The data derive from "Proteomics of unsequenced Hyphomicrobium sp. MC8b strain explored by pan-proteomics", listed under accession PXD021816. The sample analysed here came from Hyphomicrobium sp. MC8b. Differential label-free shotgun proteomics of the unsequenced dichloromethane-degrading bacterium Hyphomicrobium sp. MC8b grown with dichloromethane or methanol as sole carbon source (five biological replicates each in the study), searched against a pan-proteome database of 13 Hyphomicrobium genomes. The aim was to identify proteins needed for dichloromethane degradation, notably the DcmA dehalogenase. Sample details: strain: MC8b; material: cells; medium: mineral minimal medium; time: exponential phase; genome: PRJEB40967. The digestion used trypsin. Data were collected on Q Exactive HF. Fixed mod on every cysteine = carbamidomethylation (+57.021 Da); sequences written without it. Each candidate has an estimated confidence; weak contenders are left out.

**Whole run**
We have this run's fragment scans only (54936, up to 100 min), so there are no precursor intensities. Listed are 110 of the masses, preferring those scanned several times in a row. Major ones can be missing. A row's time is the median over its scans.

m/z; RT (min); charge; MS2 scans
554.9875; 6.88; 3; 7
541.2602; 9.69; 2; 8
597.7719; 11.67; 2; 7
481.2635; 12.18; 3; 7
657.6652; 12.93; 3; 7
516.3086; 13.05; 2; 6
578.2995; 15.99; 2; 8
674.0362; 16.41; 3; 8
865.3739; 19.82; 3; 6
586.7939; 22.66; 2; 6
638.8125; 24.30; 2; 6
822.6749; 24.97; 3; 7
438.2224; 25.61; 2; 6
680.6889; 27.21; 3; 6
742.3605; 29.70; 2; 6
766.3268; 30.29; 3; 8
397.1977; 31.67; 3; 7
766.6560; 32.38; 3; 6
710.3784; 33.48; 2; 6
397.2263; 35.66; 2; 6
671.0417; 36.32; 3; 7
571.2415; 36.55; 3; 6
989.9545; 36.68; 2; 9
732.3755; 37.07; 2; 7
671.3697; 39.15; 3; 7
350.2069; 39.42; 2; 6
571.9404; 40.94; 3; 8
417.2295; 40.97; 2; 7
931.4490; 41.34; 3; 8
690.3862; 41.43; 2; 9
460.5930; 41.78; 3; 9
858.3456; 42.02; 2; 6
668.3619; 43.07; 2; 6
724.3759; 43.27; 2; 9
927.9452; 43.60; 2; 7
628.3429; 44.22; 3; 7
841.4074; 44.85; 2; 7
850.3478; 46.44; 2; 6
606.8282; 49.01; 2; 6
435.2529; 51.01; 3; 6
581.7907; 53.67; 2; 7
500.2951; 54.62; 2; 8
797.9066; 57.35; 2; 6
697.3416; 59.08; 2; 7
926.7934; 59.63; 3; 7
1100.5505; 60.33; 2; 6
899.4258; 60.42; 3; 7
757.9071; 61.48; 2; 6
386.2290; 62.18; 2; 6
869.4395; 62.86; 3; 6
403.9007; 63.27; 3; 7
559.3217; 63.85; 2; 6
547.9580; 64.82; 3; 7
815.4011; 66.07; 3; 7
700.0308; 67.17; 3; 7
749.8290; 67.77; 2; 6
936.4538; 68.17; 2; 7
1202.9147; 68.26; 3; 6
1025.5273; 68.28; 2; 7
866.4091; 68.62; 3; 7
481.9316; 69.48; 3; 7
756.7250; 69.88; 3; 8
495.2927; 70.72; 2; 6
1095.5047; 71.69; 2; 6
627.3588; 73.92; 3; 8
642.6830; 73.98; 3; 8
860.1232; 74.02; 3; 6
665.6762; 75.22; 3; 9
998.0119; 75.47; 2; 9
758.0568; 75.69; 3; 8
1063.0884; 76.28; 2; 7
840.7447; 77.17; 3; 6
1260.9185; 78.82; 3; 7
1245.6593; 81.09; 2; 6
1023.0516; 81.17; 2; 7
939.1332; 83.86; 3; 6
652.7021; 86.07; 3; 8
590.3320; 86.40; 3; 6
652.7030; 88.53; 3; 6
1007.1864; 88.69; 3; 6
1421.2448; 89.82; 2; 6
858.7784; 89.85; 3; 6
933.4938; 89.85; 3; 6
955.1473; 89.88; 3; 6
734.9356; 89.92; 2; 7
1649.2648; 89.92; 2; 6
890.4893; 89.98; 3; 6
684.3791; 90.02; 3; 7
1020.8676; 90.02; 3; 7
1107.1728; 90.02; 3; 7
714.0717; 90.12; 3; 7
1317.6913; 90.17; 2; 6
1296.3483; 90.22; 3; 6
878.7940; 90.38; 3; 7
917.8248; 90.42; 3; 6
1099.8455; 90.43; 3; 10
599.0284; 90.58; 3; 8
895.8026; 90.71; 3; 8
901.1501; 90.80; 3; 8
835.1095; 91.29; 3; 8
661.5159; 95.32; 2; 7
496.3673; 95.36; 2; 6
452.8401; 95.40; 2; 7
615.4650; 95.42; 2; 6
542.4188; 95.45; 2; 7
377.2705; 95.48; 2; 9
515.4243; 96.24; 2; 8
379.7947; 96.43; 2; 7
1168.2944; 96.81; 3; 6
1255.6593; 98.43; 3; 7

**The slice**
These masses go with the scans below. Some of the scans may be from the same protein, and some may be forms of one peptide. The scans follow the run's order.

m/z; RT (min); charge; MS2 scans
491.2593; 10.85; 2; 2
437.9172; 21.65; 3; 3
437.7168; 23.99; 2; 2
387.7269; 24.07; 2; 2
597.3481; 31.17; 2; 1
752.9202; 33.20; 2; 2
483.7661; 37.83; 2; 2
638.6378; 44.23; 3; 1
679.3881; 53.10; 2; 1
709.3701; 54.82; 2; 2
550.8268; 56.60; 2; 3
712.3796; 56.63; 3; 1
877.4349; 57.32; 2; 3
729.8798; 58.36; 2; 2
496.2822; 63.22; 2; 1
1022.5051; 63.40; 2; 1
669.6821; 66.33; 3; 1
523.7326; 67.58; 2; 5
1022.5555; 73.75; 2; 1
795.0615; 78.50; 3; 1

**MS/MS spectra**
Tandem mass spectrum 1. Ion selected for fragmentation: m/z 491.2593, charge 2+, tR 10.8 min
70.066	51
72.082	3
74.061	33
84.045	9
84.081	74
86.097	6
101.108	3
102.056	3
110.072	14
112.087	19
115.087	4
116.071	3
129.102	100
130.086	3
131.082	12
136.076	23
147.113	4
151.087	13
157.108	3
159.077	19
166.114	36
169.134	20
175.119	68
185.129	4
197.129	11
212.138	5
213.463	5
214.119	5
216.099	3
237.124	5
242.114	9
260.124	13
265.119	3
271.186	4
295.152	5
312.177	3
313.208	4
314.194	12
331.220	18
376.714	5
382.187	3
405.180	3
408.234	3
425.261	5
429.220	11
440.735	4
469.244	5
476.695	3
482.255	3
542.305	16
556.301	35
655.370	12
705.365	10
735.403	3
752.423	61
Sequences that fit: {"TGTYIDRR": "85%", "other": "15%"}
Source protein: Lectin-like protein BA14k (SAMN04488557_1917, A0A1I7NF87, Hyphomicrobium facile)
Peak identities: 74.061 (a1), 86.097 (imm(L/I)), 112.087 (imm(R-17)), 131.082 (a2), 136.076 (imm(Y)), 157.108 (y1-18), 159.077 (b2), 175.119 (y1), 242.114 (b3-18), 260.124 (b3), 313.208 (y2-18), 314.194 (y2-17), 331.220 (y2), 405.180 (b4-18), 429.220 (y3-17), 440.735 (y7(2+)), 482.255 (p-18(2+)), 542.305 (y4-17), 705.365 (y5-17)

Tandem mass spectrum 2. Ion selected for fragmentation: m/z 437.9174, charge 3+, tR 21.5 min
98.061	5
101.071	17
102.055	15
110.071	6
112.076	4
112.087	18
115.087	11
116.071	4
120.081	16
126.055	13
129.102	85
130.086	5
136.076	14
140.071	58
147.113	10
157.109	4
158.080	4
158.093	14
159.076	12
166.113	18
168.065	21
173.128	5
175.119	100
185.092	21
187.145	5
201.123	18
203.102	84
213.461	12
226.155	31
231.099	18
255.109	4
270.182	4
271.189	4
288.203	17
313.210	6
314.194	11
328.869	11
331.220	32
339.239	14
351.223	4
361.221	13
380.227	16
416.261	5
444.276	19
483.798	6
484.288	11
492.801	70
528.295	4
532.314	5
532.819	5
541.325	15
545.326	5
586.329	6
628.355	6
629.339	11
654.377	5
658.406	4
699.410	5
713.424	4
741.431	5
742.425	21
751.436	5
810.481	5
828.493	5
Sequences that fit: {"TEPPKLSLDRR": "99%"}
Source protein: Mucoidy inhibitor MuiA family protein (SAMN04488557_0880, A0A1I7MZW5, Hyphomicrobium facile)
Peak identities: 102.055 (imm(E)), 112.087 (imm(R-17)), 157.109 (y1-18), 158.093 (y1-17), 166.113 (y2(2+)), 173.128 (int LS-28), 175.119 (y1), 201.123 (int LS), 203.102 (a2), 226.155 (int PK), 231.099 (b2), 313.210 (y2-18), 314.194 (y2-17), 328.869 (y8(3+)), 331.220 (y2), 339.239 (int PKL), 361.221 (y9(3+)), 380.227 (y6(2+)), 444.276 (y7(2+)), 483.798 (y8-18(2+)), 484.288 (y8-17(2+)), 492.801 (y8(2+)), 532.819 (y9-17(2+)), 541.325 (y9(2+)), 628.355 (y5-18), 629.339 (y5-17), 654.377 (int PKLSLD), 741.431 (y6-18), 742.425 (y6-17)

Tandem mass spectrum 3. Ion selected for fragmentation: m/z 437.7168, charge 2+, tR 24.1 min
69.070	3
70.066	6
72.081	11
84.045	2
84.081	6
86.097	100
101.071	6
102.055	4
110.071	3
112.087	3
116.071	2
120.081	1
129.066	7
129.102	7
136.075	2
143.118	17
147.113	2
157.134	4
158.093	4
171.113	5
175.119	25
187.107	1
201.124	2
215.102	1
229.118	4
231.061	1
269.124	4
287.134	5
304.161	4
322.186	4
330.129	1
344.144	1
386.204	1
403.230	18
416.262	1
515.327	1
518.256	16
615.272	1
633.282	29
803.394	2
Sequences that fit: {"AVADDEVR": "90%"}
Source protein: a variant or close relative of Enoyl-CoA hydratase/carnithine racemase (SAMN04488557_4050, A0A1I7NWI2, Hyphomicrobium facile)
Peak identities: 72.081 (imm(V)), 84.045 (imm(E-18)), 102.055 (imm(E)), 112.087 (imm(R-17)), 143.118 (a2), 158.093 (y1-17), 171.113 (b2), 175.119 (y1), 201.124 (int EV-28), 229.118 (int EV), 231.061 (int DD), 344.144 (int DEV), 386.204 (y3-17), 403.230 (y3), 518.256 (y4), 615.272 (y5-18), 633.282 (y5), 803.394 (y7)

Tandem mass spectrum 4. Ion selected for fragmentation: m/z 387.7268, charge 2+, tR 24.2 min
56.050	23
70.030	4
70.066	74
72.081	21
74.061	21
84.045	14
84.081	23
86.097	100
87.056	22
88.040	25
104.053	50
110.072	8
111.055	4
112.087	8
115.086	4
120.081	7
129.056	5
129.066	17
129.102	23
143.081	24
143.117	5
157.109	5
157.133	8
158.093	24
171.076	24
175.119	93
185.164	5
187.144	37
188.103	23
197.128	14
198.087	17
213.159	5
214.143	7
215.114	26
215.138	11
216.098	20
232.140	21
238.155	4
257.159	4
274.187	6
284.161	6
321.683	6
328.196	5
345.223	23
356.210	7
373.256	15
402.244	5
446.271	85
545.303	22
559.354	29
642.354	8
Sequences that fit: not identified

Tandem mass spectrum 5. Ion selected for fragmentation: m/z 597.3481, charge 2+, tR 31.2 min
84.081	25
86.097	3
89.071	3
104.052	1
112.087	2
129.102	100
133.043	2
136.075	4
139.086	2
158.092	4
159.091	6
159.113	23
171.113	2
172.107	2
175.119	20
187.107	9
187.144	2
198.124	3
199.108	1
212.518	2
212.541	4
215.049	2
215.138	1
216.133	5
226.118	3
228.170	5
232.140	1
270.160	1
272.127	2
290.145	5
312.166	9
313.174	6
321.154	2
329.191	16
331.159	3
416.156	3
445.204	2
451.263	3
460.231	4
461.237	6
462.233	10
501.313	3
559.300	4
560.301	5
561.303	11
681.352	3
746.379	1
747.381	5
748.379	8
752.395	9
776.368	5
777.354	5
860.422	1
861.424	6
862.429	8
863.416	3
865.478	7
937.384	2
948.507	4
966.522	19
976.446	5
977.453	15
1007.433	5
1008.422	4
Sequences that fit: {"VKTIATEIYR": "99%"}
Source protein: Formate--tetrahydrofolate ligase (fhs, A0A1I7NRS2, Hyphomicrobium facile)
Peak identities: 84.081 (imm(K-17)), 86.097 (imm(L/I)), 112.087 (imm(R-17)), 136.075 (imm(Y)), 158.092 (y1-17), 175.119 (y1), 228.170 (b2), 321.154 (y2-17), 451.263 (y3), 681.352 (y5), 752.395 (y6), 865.478 (y7), 948.507 (y8-18), 966.522 (y8)

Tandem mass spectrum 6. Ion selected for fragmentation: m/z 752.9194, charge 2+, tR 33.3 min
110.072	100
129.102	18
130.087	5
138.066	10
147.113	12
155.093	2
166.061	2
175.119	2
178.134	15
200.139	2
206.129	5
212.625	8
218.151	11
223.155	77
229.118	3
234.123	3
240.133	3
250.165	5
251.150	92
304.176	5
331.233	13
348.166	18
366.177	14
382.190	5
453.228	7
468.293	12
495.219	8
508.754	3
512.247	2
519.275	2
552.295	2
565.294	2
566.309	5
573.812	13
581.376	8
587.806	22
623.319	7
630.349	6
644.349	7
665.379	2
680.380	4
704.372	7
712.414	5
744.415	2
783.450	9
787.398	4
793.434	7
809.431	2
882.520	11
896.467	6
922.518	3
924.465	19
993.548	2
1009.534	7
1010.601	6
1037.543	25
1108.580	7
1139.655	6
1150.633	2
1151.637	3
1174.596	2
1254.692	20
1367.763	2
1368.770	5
Sequences that fit: no confident match

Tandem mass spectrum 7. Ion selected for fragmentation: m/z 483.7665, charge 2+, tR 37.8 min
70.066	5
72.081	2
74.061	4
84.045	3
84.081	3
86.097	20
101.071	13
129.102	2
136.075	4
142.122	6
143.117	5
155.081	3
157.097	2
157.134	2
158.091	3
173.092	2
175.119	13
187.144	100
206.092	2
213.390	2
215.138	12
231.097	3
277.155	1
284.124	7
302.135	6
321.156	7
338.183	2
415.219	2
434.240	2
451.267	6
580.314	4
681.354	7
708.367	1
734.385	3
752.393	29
Against scan 5, this peptide measures about 227.16 Da lighter. Recurring here: scan 5's y1, y3, y5 and y6.
Sequences that fit: {"TIATEIYR": "99%"}
Source protein: Formate--tetrahydrofolate ligase (fhs, A0A1I7NRS2, Hyphomicrobium facile)
Peak identities: 74.061 (a1), 84.045 (imm(E-18)), 86.097 (imm(L/I)), 136.075 (imm(Y)), 155.081 (int AT-18), 158.091 (y1-17), 173.092 (int AT), 175.119 (y1), 187.144 (a2), 215.138 (b2), 231.097 (int TE), 277.155 (int IY), 284.124 (int ATE-18), 302.135 (int ATE), 321.156 (y2-17), 338.183 (y2), 415.219 (int IATE), 434.240 (y3-17), 451.267 (y3), 580.314 (y4), 681.354 (y5), 734.385 (y6-18), 752.393 (y6)

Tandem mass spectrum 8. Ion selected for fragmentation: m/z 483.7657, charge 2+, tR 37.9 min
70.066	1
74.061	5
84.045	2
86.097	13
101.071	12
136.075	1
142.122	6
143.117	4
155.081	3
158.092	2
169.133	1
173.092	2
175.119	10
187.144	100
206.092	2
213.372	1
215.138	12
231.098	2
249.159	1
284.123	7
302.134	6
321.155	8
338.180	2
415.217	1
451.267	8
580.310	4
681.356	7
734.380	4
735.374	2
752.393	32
Same precursor as scan 7 and at about the same time. Shared peaks include scan 7's b2, y1, y2, y3, y4, y5 and y6.
Sequences that fit: {"TIATEIYR": "99%"}
Source protein: Formate--tetrahydrofolate ligase (fhs, A0A1I7NRS2, Hyphomicrobium facile)
Peak identities: 74.061 (a1), 84.045 (imm(E-18)), 86.097 (imm(L/I)), 136.075 (imm(Y)), 155.081 (int AT-18), 158.092 (y1-17), 173.092 (int AT), 175.119 (y1), 187.144 (a2), 215.138 (b2), 231.098 (int TE), 284.123 (int ATE-18), 302.134 (int ATE), 321.155 (y2-17), 338.180 (y2), 415.217 (int IATE), 451.267 (y3), 580.310 (y4), 681.356 (y5), 734.380 (y6-18), 735.374 (y6-17), 752.393 (y6)

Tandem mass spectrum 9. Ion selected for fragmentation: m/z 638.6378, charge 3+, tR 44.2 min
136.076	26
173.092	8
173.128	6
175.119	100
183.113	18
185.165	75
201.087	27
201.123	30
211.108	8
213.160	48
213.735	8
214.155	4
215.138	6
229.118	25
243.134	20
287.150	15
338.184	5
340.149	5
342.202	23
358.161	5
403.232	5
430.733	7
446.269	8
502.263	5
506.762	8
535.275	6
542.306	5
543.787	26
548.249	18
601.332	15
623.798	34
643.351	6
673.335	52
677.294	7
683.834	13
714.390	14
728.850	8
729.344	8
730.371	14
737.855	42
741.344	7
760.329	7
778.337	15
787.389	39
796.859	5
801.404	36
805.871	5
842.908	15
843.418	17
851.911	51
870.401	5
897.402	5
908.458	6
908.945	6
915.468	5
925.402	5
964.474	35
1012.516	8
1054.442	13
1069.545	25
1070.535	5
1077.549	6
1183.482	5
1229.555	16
Sequences that fit: {"FREDETFEEATRIDR": "99%"}
Source protein: Ribosome-binding factor A (rbfA, N0BIN8, Hyphomicrobium denitrificans)
Peak identities: 175.119 (y1), 287.150 (b2-17), 403.232 (y3), 430.733 (y7(2+)), 542.306 (y4-17), 548.249 (b4), 643.351 (y5-17), 677.294 (b5), 683.834 (y11(2+)), 714.390 (y6-17), 741.344 (y12(2+)), 760.329 (b6-18), 778.337 (b6), 796.859 (y13-18(2+)), 805.871 (y13(2+)), 843.418 (y7-17), 870.401 (b14(2+)), 925.402 (b7), 1054.442 (b8), 1183.482 (b9)

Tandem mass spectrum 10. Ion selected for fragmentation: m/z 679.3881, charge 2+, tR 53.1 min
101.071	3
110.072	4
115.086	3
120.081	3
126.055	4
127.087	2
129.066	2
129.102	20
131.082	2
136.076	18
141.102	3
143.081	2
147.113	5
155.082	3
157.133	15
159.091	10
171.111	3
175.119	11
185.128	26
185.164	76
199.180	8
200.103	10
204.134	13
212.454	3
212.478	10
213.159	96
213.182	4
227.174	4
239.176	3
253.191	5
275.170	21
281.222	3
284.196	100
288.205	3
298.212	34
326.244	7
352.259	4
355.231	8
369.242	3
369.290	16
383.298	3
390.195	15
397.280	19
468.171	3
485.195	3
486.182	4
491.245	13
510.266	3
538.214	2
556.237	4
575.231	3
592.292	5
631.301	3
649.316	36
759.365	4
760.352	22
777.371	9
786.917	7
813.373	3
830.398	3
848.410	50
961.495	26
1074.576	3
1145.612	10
Sequences that fit: {"VLALIAQATGDASK": "99%"}
Source protein: Mucoidy inhibitor MuiA family protein (SAMN04488557_0880, A0A1I7MZW5, Hyphomicrobium facile)
Peak identities: 101.071 (imm(Q)), 129.102 (y1-18), 147.113 (y1), 157.133 (int LA-28), 185.128 (int LA), 185.164 (a2), 199.180 (int LI-28), 200.103 (int AQ), 213.159 (b2), 227.174 (int LI), 284.196 (b3), 298.212 (int LAL), 397.280 (b4), 631.301 (y7-18), 649.316 (y7), 759.365 (y8-18), 760.352 (y8-17), 777.371 (y8), 830.398 (y9-18), 848.410 (y9), 961.495 (y10), 1074.576 (y11), 1145.612 (y12)

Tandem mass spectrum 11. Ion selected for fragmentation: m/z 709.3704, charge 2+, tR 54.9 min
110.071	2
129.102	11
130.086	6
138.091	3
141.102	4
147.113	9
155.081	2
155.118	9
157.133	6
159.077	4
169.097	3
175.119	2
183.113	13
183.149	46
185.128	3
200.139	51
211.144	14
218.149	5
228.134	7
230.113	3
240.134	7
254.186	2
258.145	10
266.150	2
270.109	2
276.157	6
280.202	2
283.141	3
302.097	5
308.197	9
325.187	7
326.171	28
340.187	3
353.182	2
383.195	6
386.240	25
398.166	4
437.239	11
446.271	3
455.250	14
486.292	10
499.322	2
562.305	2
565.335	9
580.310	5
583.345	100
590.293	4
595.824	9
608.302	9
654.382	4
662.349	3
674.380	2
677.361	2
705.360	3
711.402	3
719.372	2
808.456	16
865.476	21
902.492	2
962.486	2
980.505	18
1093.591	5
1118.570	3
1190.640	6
Sequences that fit: {"IADDASQFAIPAAK": "90%"}
Source protein: Enoyl-CoA hydratase/carnithine racemase (SAMN04488557_4050, A0A1I7NWI2, Hyphomicrobium facile)
Peak identities: 129.102 (y1-18), 130.086 (y1-17), 147.113 (y1), 157.133 (a2), 185.128 (b2), 200.139 (y2-18), 218.149 (y2), 386.240 (y4), 499.322 (y5), 608.302 (y12-18(2+))

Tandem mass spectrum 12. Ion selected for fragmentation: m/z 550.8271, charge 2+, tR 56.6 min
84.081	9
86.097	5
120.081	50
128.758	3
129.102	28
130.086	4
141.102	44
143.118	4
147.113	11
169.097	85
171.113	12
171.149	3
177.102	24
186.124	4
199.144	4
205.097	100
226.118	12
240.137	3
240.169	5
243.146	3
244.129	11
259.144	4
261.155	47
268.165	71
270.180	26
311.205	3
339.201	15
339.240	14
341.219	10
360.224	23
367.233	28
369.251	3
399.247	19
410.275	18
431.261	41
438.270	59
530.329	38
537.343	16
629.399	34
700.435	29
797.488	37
Sequences that fit: {"FGVPAVVAVNK": "99%"}
Source protein: Formate--tetrahydrofolate ligase (fhs, A0A1I7NRS2, Hyphomicrobium facile)
Peak identities: 84.081 (imm(K-17)), 120.081 (imm(F)), 129.102 (y1-18), 130.086 (y1-17), 141.102 (int PA-28), 143.118 (int AV-28), 147.113 (y1), 169.097 (int PA), 171.113 (int AV), 171.149 (int VV-28), 177.102 (a2), 199.144 (int VV), 205.097 (b2), 243.146 (y2-18), 244.129 (y2-17), 261.155 (y2), 268.165 (int VPA), 270.180 (int AVV), 341.219 (int AVVA), 360.224 (y3), 367.233 (int VPAV), 369.251 (int VVAV), 399.247 (y8(2+)), 431.261 (y4), 438.270 (int PAVVA), 530.329 (y5), 537.343 (int PAVVAV), 629.399 (y6), 700.435 (y7), 797.488 (y8)

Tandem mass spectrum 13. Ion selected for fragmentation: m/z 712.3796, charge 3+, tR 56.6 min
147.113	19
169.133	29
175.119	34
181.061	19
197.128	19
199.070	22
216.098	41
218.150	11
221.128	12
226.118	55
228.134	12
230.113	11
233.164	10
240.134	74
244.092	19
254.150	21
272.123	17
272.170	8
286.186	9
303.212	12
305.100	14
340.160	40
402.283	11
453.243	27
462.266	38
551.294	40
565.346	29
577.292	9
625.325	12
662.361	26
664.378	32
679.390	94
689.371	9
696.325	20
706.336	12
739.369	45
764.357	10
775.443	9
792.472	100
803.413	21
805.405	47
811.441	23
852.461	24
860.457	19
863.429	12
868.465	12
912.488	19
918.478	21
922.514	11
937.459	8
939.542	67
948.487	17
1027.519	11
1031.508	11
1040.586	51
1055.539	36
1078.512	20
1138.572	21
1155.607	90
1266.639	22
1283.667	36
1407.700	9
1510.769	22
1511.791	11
Sequences that fit: {"AAEKPQNLQDTFLNYVRK": "99%"}
Source protein: RNA-binding protein Hfq (hfq, A0A1I7NWE0, Hyphomicrobium facile)
Peak identities: 147.113 (y1), 216.098 (int QD-28), 226.118 (int PQ), 228.134 (int NL), 240.134 (b5-18(2+)), 244.092 (int QD), 272.123 (b3), 286.186 (y2-17), 303.212 (y2), 340.160 (int PQN), 402.283 (y3), 453.243 (int PQNL), 565.346 (y4), 625.325 (b6), 662.361 (y5-17), 679.390 (y5), 696.325 (int PQNLQD), 739.369 (b7), 775.443 (y6-17), 792.472 (y6), 852.461 (b8), 868.465 (y14(2+)), 922.514 (y7-17), 939.542 (y7), 1040.586 (y8), 1078.512 (b10-17), 1138.572 (y9-17), 1155.607 (y9), 1266.639 (y10-17), 1283.667 (y10)

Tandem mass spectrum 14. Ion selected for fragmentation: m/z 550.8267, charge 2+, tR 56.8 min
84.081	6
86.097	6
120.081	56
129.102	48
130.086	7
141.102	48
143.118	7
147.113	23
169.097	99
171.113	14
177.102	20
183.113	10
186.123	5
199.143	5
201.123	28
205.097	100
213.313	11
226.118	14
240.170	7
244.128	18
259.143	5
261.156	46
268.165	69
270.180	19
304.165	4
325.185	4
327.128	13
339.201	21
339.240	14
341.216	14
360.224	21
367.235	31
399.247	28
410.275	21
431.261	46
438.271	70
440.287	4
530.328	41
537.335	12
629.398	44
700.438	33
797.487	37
The same precursor as scan 12 and at about the same time. Shared peaks include that scan's y2, y3, y4, y5, y6, y7, y8 and y8(2+).
Sequences that fit: {"FGVPAVVAVNK": "99%"}
Source protein: Formate--tetrahydrofolate ligase (fhs, A0A1I7NRS2, Hyphomicrobium facile)
Peak identities: 84.081 (imm(K-17)), 120.081 (imm(F)), 129.102 (y1-18), 130.086 (y1-17), 141.102 (int PA-28), 143.118 (int AV-28), 147.113 (y1), 169.097 (int PA), 171.113 (int AV), 177.102 (a2), 199.143 (int VV), 205.097 (b2), 244.128 (y2-17), 261.156 (y2), 268.165 (int VPA), 270.180 (int AVV), 304.165 (b3), 325.185 (int GVPA), 341.216 (int AVVA), 360.224 (y3), 367.235 (int VPAV), 399.247 (y8(2+)), 431.261 (y4), 438.271 (int PAVVA), 530.328 (y5), 629.398 (y6), 700.438 (y7), 797.487 (y8)

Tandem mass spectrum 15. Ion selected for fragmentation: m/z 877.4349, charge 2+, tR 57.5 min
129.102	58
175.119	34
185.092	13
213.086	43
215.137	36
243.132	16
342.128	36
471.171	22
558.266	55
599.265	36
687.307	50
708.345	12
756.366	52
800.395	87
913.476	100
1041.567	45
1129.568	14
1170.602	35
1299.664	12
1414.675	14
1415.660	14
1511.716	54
Sequences that fit: {"LEPDEEKILEYGYR": "99%"}
Source protein: Mucoidy inhibitor MuiA family protein (SAMN04488557_0880, A0A1I7MZW5, Hyphomicrobium facile)
Peak identities: 175.119 (y1), 185.092 (int PD-28), 213.086 (int PD), 215.137 (a2), 243.132 (b2), 342.128 (int EPD), 471.171 (int EPDE), 558.266 (y4), 599.265 (int PDEEK), 687.307 (y5), 756.366 (y12(2+)), 800.395 (y6), 913.476 (y7), 1041.567 (y8), 1170.602 (y9), 1299.664 (y10), 1414.675 (y11), 1511.716 (y12)

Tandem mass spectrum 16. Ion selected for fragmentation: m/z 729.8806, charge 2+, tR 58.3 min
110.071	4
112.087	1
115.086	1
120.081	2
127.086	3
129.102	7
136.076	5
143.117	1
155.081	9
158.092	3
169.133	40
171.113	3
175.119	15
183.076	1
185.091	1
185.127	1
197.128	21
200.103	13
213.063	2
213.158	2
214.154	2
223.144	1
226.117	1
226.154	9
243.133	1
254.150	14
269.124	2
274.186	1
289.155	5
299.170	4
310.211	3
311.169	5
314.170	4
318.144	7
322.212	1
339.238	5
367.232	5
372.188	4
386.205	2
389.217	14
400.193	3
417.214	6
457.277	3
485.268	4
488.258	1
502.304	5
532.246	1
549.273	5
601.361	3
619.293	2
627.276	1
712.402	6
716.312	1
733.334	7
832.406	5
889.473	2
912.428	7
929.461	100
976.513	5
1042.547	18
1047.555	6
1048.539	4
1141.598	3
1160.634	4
Sequences that fit: {"YGPVLPVNMANQR": "99%"}
Peak identities: 112.087 (imm(R-17)), 127.086 (int GP-28), 136.076 (imm(Y)), 155.081 (int GP), 158.092 (y1-17), 169.133 (int PV-28), 175.119 (y1), 197.128 (int PV), 213.158 (int VL), 254.150 (int GPV), 310.211 (int PVL), 311.169 (int PVN), 318.144 (b3), 367.232 (int GPVL), 389.217 (a4), 400.193 (y3-17), 417.214 (b4), 488.258 (y4), 619.293 (y5), 716.312 (y6-17), 733.334 (y6), 832.406 (y7), 912.428 (y8-17), 929.461 (y8), 1042.547 (b10), 1141.598 (y10)

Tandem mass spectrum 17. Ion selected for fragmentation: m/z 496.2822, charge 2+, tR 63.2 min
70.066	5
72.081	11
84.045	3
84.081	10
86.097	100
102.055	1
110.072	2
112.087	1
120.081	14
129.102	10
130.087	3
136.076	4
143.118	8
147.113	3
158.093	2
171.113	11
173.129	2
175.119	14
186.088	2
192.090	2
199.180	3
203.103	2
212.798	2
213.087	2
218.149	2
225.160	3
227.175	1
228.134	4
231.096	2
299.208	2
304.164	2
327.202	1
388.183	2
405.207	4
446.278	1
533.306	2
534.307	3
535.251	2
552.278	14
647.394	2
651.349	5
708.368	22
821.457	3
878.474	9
Sequences that fit: {"LGLGVFTER": "99%"}
Peak identities: 72.081 (imm(V)), 84.045 (imm(E-18)), 86.097 (imm(L/I)), 102.055 (imm(E)), 112.087 (imm(R-17)), 120.081 (imm(F)), 143.118 (a2), 158.093 (y1-17), 171.113 (b2), 175.119 (y1), 203.103 (int TE-28), 213.087 (int TE-18), 228.134 (int GLG), 231.096 (int TE), 304.164 (y2), 327.202 (int GLGV), 388.183 (y3-17), 405.207 (y3), 535.251 (y4-17), 552.278 (y4), 651.349 (y5), 708.368 (y6), 821.457 (y7), 878.474 (y8)

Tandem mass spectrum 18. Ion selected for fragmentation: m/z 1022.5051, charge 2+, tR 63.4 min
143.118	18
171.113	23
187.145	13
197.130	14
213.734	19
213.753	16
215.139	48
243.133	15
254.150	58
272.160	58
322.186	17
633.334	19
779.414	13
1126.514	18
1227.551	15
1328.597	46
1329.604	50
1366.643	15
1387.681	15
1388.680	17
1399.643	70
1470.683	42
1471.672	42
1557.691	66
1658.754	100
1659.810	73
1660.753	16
Sequences that fit: none found

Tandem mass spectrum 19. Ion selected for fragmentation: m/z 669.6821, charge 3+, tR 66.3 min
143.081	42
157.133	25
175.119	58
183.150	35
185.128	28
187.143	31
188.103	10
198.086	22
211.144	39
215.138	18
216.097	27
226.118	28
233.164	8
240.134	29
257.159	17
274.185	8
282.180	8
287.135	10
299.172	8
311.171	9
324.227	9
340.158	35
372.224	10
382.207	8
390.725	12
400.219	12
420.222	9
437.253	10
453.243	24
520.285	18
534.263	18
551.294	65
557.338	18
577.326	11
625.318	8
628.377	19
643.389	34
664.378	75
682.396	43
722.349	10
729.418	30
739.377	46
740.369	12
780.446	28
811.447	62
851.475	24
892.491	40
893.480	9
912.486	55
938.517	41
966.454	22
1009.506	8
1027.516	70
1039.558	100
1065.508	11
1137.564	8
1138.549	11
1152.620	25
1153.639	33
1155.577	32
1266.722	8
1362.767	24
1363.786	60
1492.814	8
Relative to scan 13, this peptide measures about 128.09 Da lighter. The peaks in common include that scan's b7. Shifted by that mass: that scan's y2 to 175.119 (y1 here), y3 to 274.185 (y2 here), y4 to 437.253 (y3 here), y5 to 551.294 (y4 here), y6 to 664.378 (y5 here).
Sequences that fit: {"AAEKPQNLQDTFLNYVR": "99%"}
Source protein: RNA-binding protein Hfq (hfq, A0A1I7NWE0, Hyphomicrobium facile)
Peak identities: 143.081 (b2), 175.119 (y1), 240.134 (b5-18(2+)), 257.159 (y2-17), 274.185 (y2), 372.224 (a4), 382.207 (b4-18), 400.219 (b4), 420.222 (y3-17), 437.253 (y3), 453.243 (int PQNL), 534.263 (y4-17), 551.294 (y4), 664.378 (y5), 722.349 (b7-17), 739.377 (b7), 811.447 (y6), 912.486 (y7), 1009.506 (y8-18), 1027.516 (y8), 1137.564 (y9-18), 1138.549 (y9-17), 1155.577 (y9)
Another precursor seems to contribute: VSIFYTAPTAIR (2+), giving 557.338 (y5), 628.377 (y6), 892.491 (y8), 1039.558 (y9)

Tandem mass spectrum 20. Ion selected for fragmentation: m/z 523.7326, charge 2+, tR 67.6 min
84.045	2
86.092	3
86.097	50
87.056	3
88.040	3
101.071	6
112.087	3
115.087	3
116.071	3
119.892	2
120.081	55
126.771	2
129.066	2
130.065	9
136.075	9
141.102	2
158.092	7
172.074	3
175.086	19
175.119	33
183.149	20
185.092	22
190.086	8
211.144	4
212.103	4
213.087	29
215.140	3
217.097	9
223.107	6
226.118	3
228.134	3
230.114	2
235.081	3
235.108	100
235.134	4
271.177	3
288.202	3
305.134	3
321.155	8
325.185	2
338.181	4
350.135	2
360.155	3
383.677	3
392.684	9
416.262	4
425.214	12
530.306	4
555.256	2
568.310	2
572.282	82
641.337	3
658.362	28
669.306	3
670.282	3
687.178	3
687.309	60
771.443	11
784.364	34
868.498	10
Sequences that fit: {"DFPDFSYR": "99%"}
Source protein: Lectin-like protein BA14k (SAMN04488557_1917, A0A1I7NF87, Hyphomicrobium facile)
Peak identities: 88.040 (a1), 112.087 (imm(R-17)), 120.081 (imm(F)), 136.075 (imm(Y)), 158.092 (y1-17), 175.119 (y1), 185.092 (int PD-28), 213.087 (int PD), 235.108 (a2), 321.155 (y2-17), 338.181 (y2), 350.135 (int DFS), 360.155 (b3), 383.677 (y6-18(2+)), 392.684 (y6(2+)), 425.214 (y3), 555.256 (y4-17), 572.282 (y4), 670.282 (y5-17), 687.309 (y5), 784.364 (y6)

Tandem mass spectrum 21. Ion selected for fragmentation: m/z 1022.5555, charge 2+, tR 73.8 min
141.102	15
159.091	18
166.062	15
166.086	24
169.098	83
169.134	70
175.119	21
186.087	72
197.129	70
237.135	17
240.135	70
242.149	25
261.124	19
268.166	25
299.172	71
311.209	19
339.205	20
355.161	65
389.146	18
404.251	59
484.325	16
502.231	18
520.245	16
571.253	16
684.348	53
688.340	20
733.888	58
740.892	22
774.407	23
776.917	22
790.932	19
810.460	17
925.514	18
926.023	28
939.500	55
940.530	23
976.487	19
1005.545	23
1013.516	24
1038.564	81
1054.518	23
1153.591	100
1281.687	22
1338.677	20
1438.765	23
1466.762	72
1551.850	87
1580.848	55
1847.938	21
Sequences that fit: {"VPAADSIRLDDKGQIQGLF with an M+1 precursor": "99%"}
Source protein: Formate--tetrahydrofolate ligase (fhs, A0A1I7NRS2, Hyphomicrobium facile)
Peak identities: 166.086 (y1), 169.134 (a2), 197.129 (b2), 240.135 (int PAA), 268.166 (b3), 299.172 (int GQI), 311.209 (a4), 339.205 (b4), 355.161 (int PAAD), 733.888 (b14(2+)), 810.460 (b8), 939.500 (b18(2+)), 1005.545 (y9), 1038.564 (b10), 1153.591 (b11), 1281.687 (b12), 1438.765 (a14), 1466.762 (b14)

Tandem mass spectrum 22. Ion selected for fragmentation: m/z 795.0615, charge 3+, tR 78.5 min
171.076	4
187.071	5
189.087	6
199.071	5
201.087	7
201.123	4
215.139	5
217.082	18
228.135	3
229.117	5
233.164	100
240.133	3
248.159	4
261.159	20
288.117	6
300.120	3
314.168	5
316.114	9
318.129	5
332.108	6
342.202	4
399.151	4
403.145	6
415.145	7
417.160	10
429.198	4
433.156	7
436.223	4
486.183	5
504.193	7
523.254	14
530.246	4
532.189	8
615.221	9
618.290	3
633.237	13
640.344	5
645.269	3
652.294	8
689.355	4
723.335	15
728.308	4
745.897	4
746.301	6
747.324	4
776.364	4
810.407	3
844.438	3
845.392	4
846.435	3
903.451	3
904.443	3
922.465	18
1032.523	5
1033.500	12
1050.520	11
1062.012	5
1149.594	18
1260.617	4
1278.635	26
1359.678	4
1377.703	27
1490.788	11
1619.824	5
Sequences that fit: no reliable match

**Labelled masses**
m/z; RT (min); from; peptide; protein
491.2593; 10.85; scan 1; TGTYIDRR; Lectin-like protein BA14k (A0A1I7NF87)
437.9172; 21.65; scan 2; TEPPKLSLDRR; Mucoidy inhibitor MuiA family protein (A0A1I7MZW5)
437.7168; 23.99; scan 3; AVADDEVR; a variant or close relative of Enoyl-CoA hydratase/carnithine racemase (A0A1I7NWI2)
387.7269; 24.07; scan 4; no label; -
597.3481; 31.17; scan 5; VKTIATEIYR; fhs
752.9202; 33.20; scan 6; no label; -
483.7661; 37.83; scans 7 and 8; TIATEIYR; fhs
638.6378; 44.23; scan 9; FREDETFEEATRIDR; rbfA
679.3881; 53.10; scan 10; VLALIAQATGDASK; Mucoidy inhibitor MuiA family protein (A0A1I7MZW5)
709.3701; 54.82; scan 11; IADDASQFAIPAAK; Enoyl-CoA hydratase/carnithine racemase (A0A1I7NWI2)
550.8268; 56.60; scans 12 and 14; FGVPAVVAVNK; fhs
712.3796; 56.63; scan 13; AAEKPQNLQDTFLNYVRK; hfq
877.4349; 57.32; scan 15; LEPDEEKILEYGYR; Mucoidy inhibitor MuiA family protein (A0A1I7MZW5)
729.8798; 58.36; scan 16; YGPVLPVNMANQR; -
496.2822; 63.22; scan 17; LGLGVFTER; -
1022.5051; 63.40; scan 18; no label; -
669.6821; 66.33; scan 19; AAEKPQNLQDTFLNYVR; hfq
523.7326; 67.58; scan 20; DFPDFSYR; Lectin-like protein BA14k (A0A1I7NF87)
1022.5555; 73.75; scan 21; VPAADSIRLDDKGQIQGLF with an M+1 precursor; fhs
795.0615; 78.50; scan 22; no label; -

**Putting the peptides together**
- Scans 1 and 20: 2 peptides of Lectin-like protein BA14k (SAMN04488557_1917, A0A1I7NF87, Hyphomicrobium facile). These scans cover residues 94-109 of its 119 residues.
- Scans 2, 10 and 15: 3 peptides of Mucoidy inhibitor MuiA family protein (SAMN04488557_0880, A0A1I7MZW5, Hyphomicrobium facile). These scans cover residues 161-174, 249-259 and 536-549 of its 562 residues.
- Scans 3 and 11: 2 peptides of Enoyl-CoA hydratase/carnithine racemase (SAMN04488557_4050, A0A1I7NWI2, Hyphomicrobium facile) or of its close relatives.
- Scans 5, 7, 8, 12, 14 and 21: 4 peptides of Formate--tetrahydrofolate ligase (fhs, A0A1I7NRS2, Hyphomicrobium facile). These scans cover residues 372-382, 450-459 and 540-558 of its 558 residues.
- Scans 13 and 19: 2 peptides of RNA-binding protein Hfq (hfq, A0A1I7NWE0, Hyphomicrobium facile). These scans cover residues 2-19 of its 82 residues.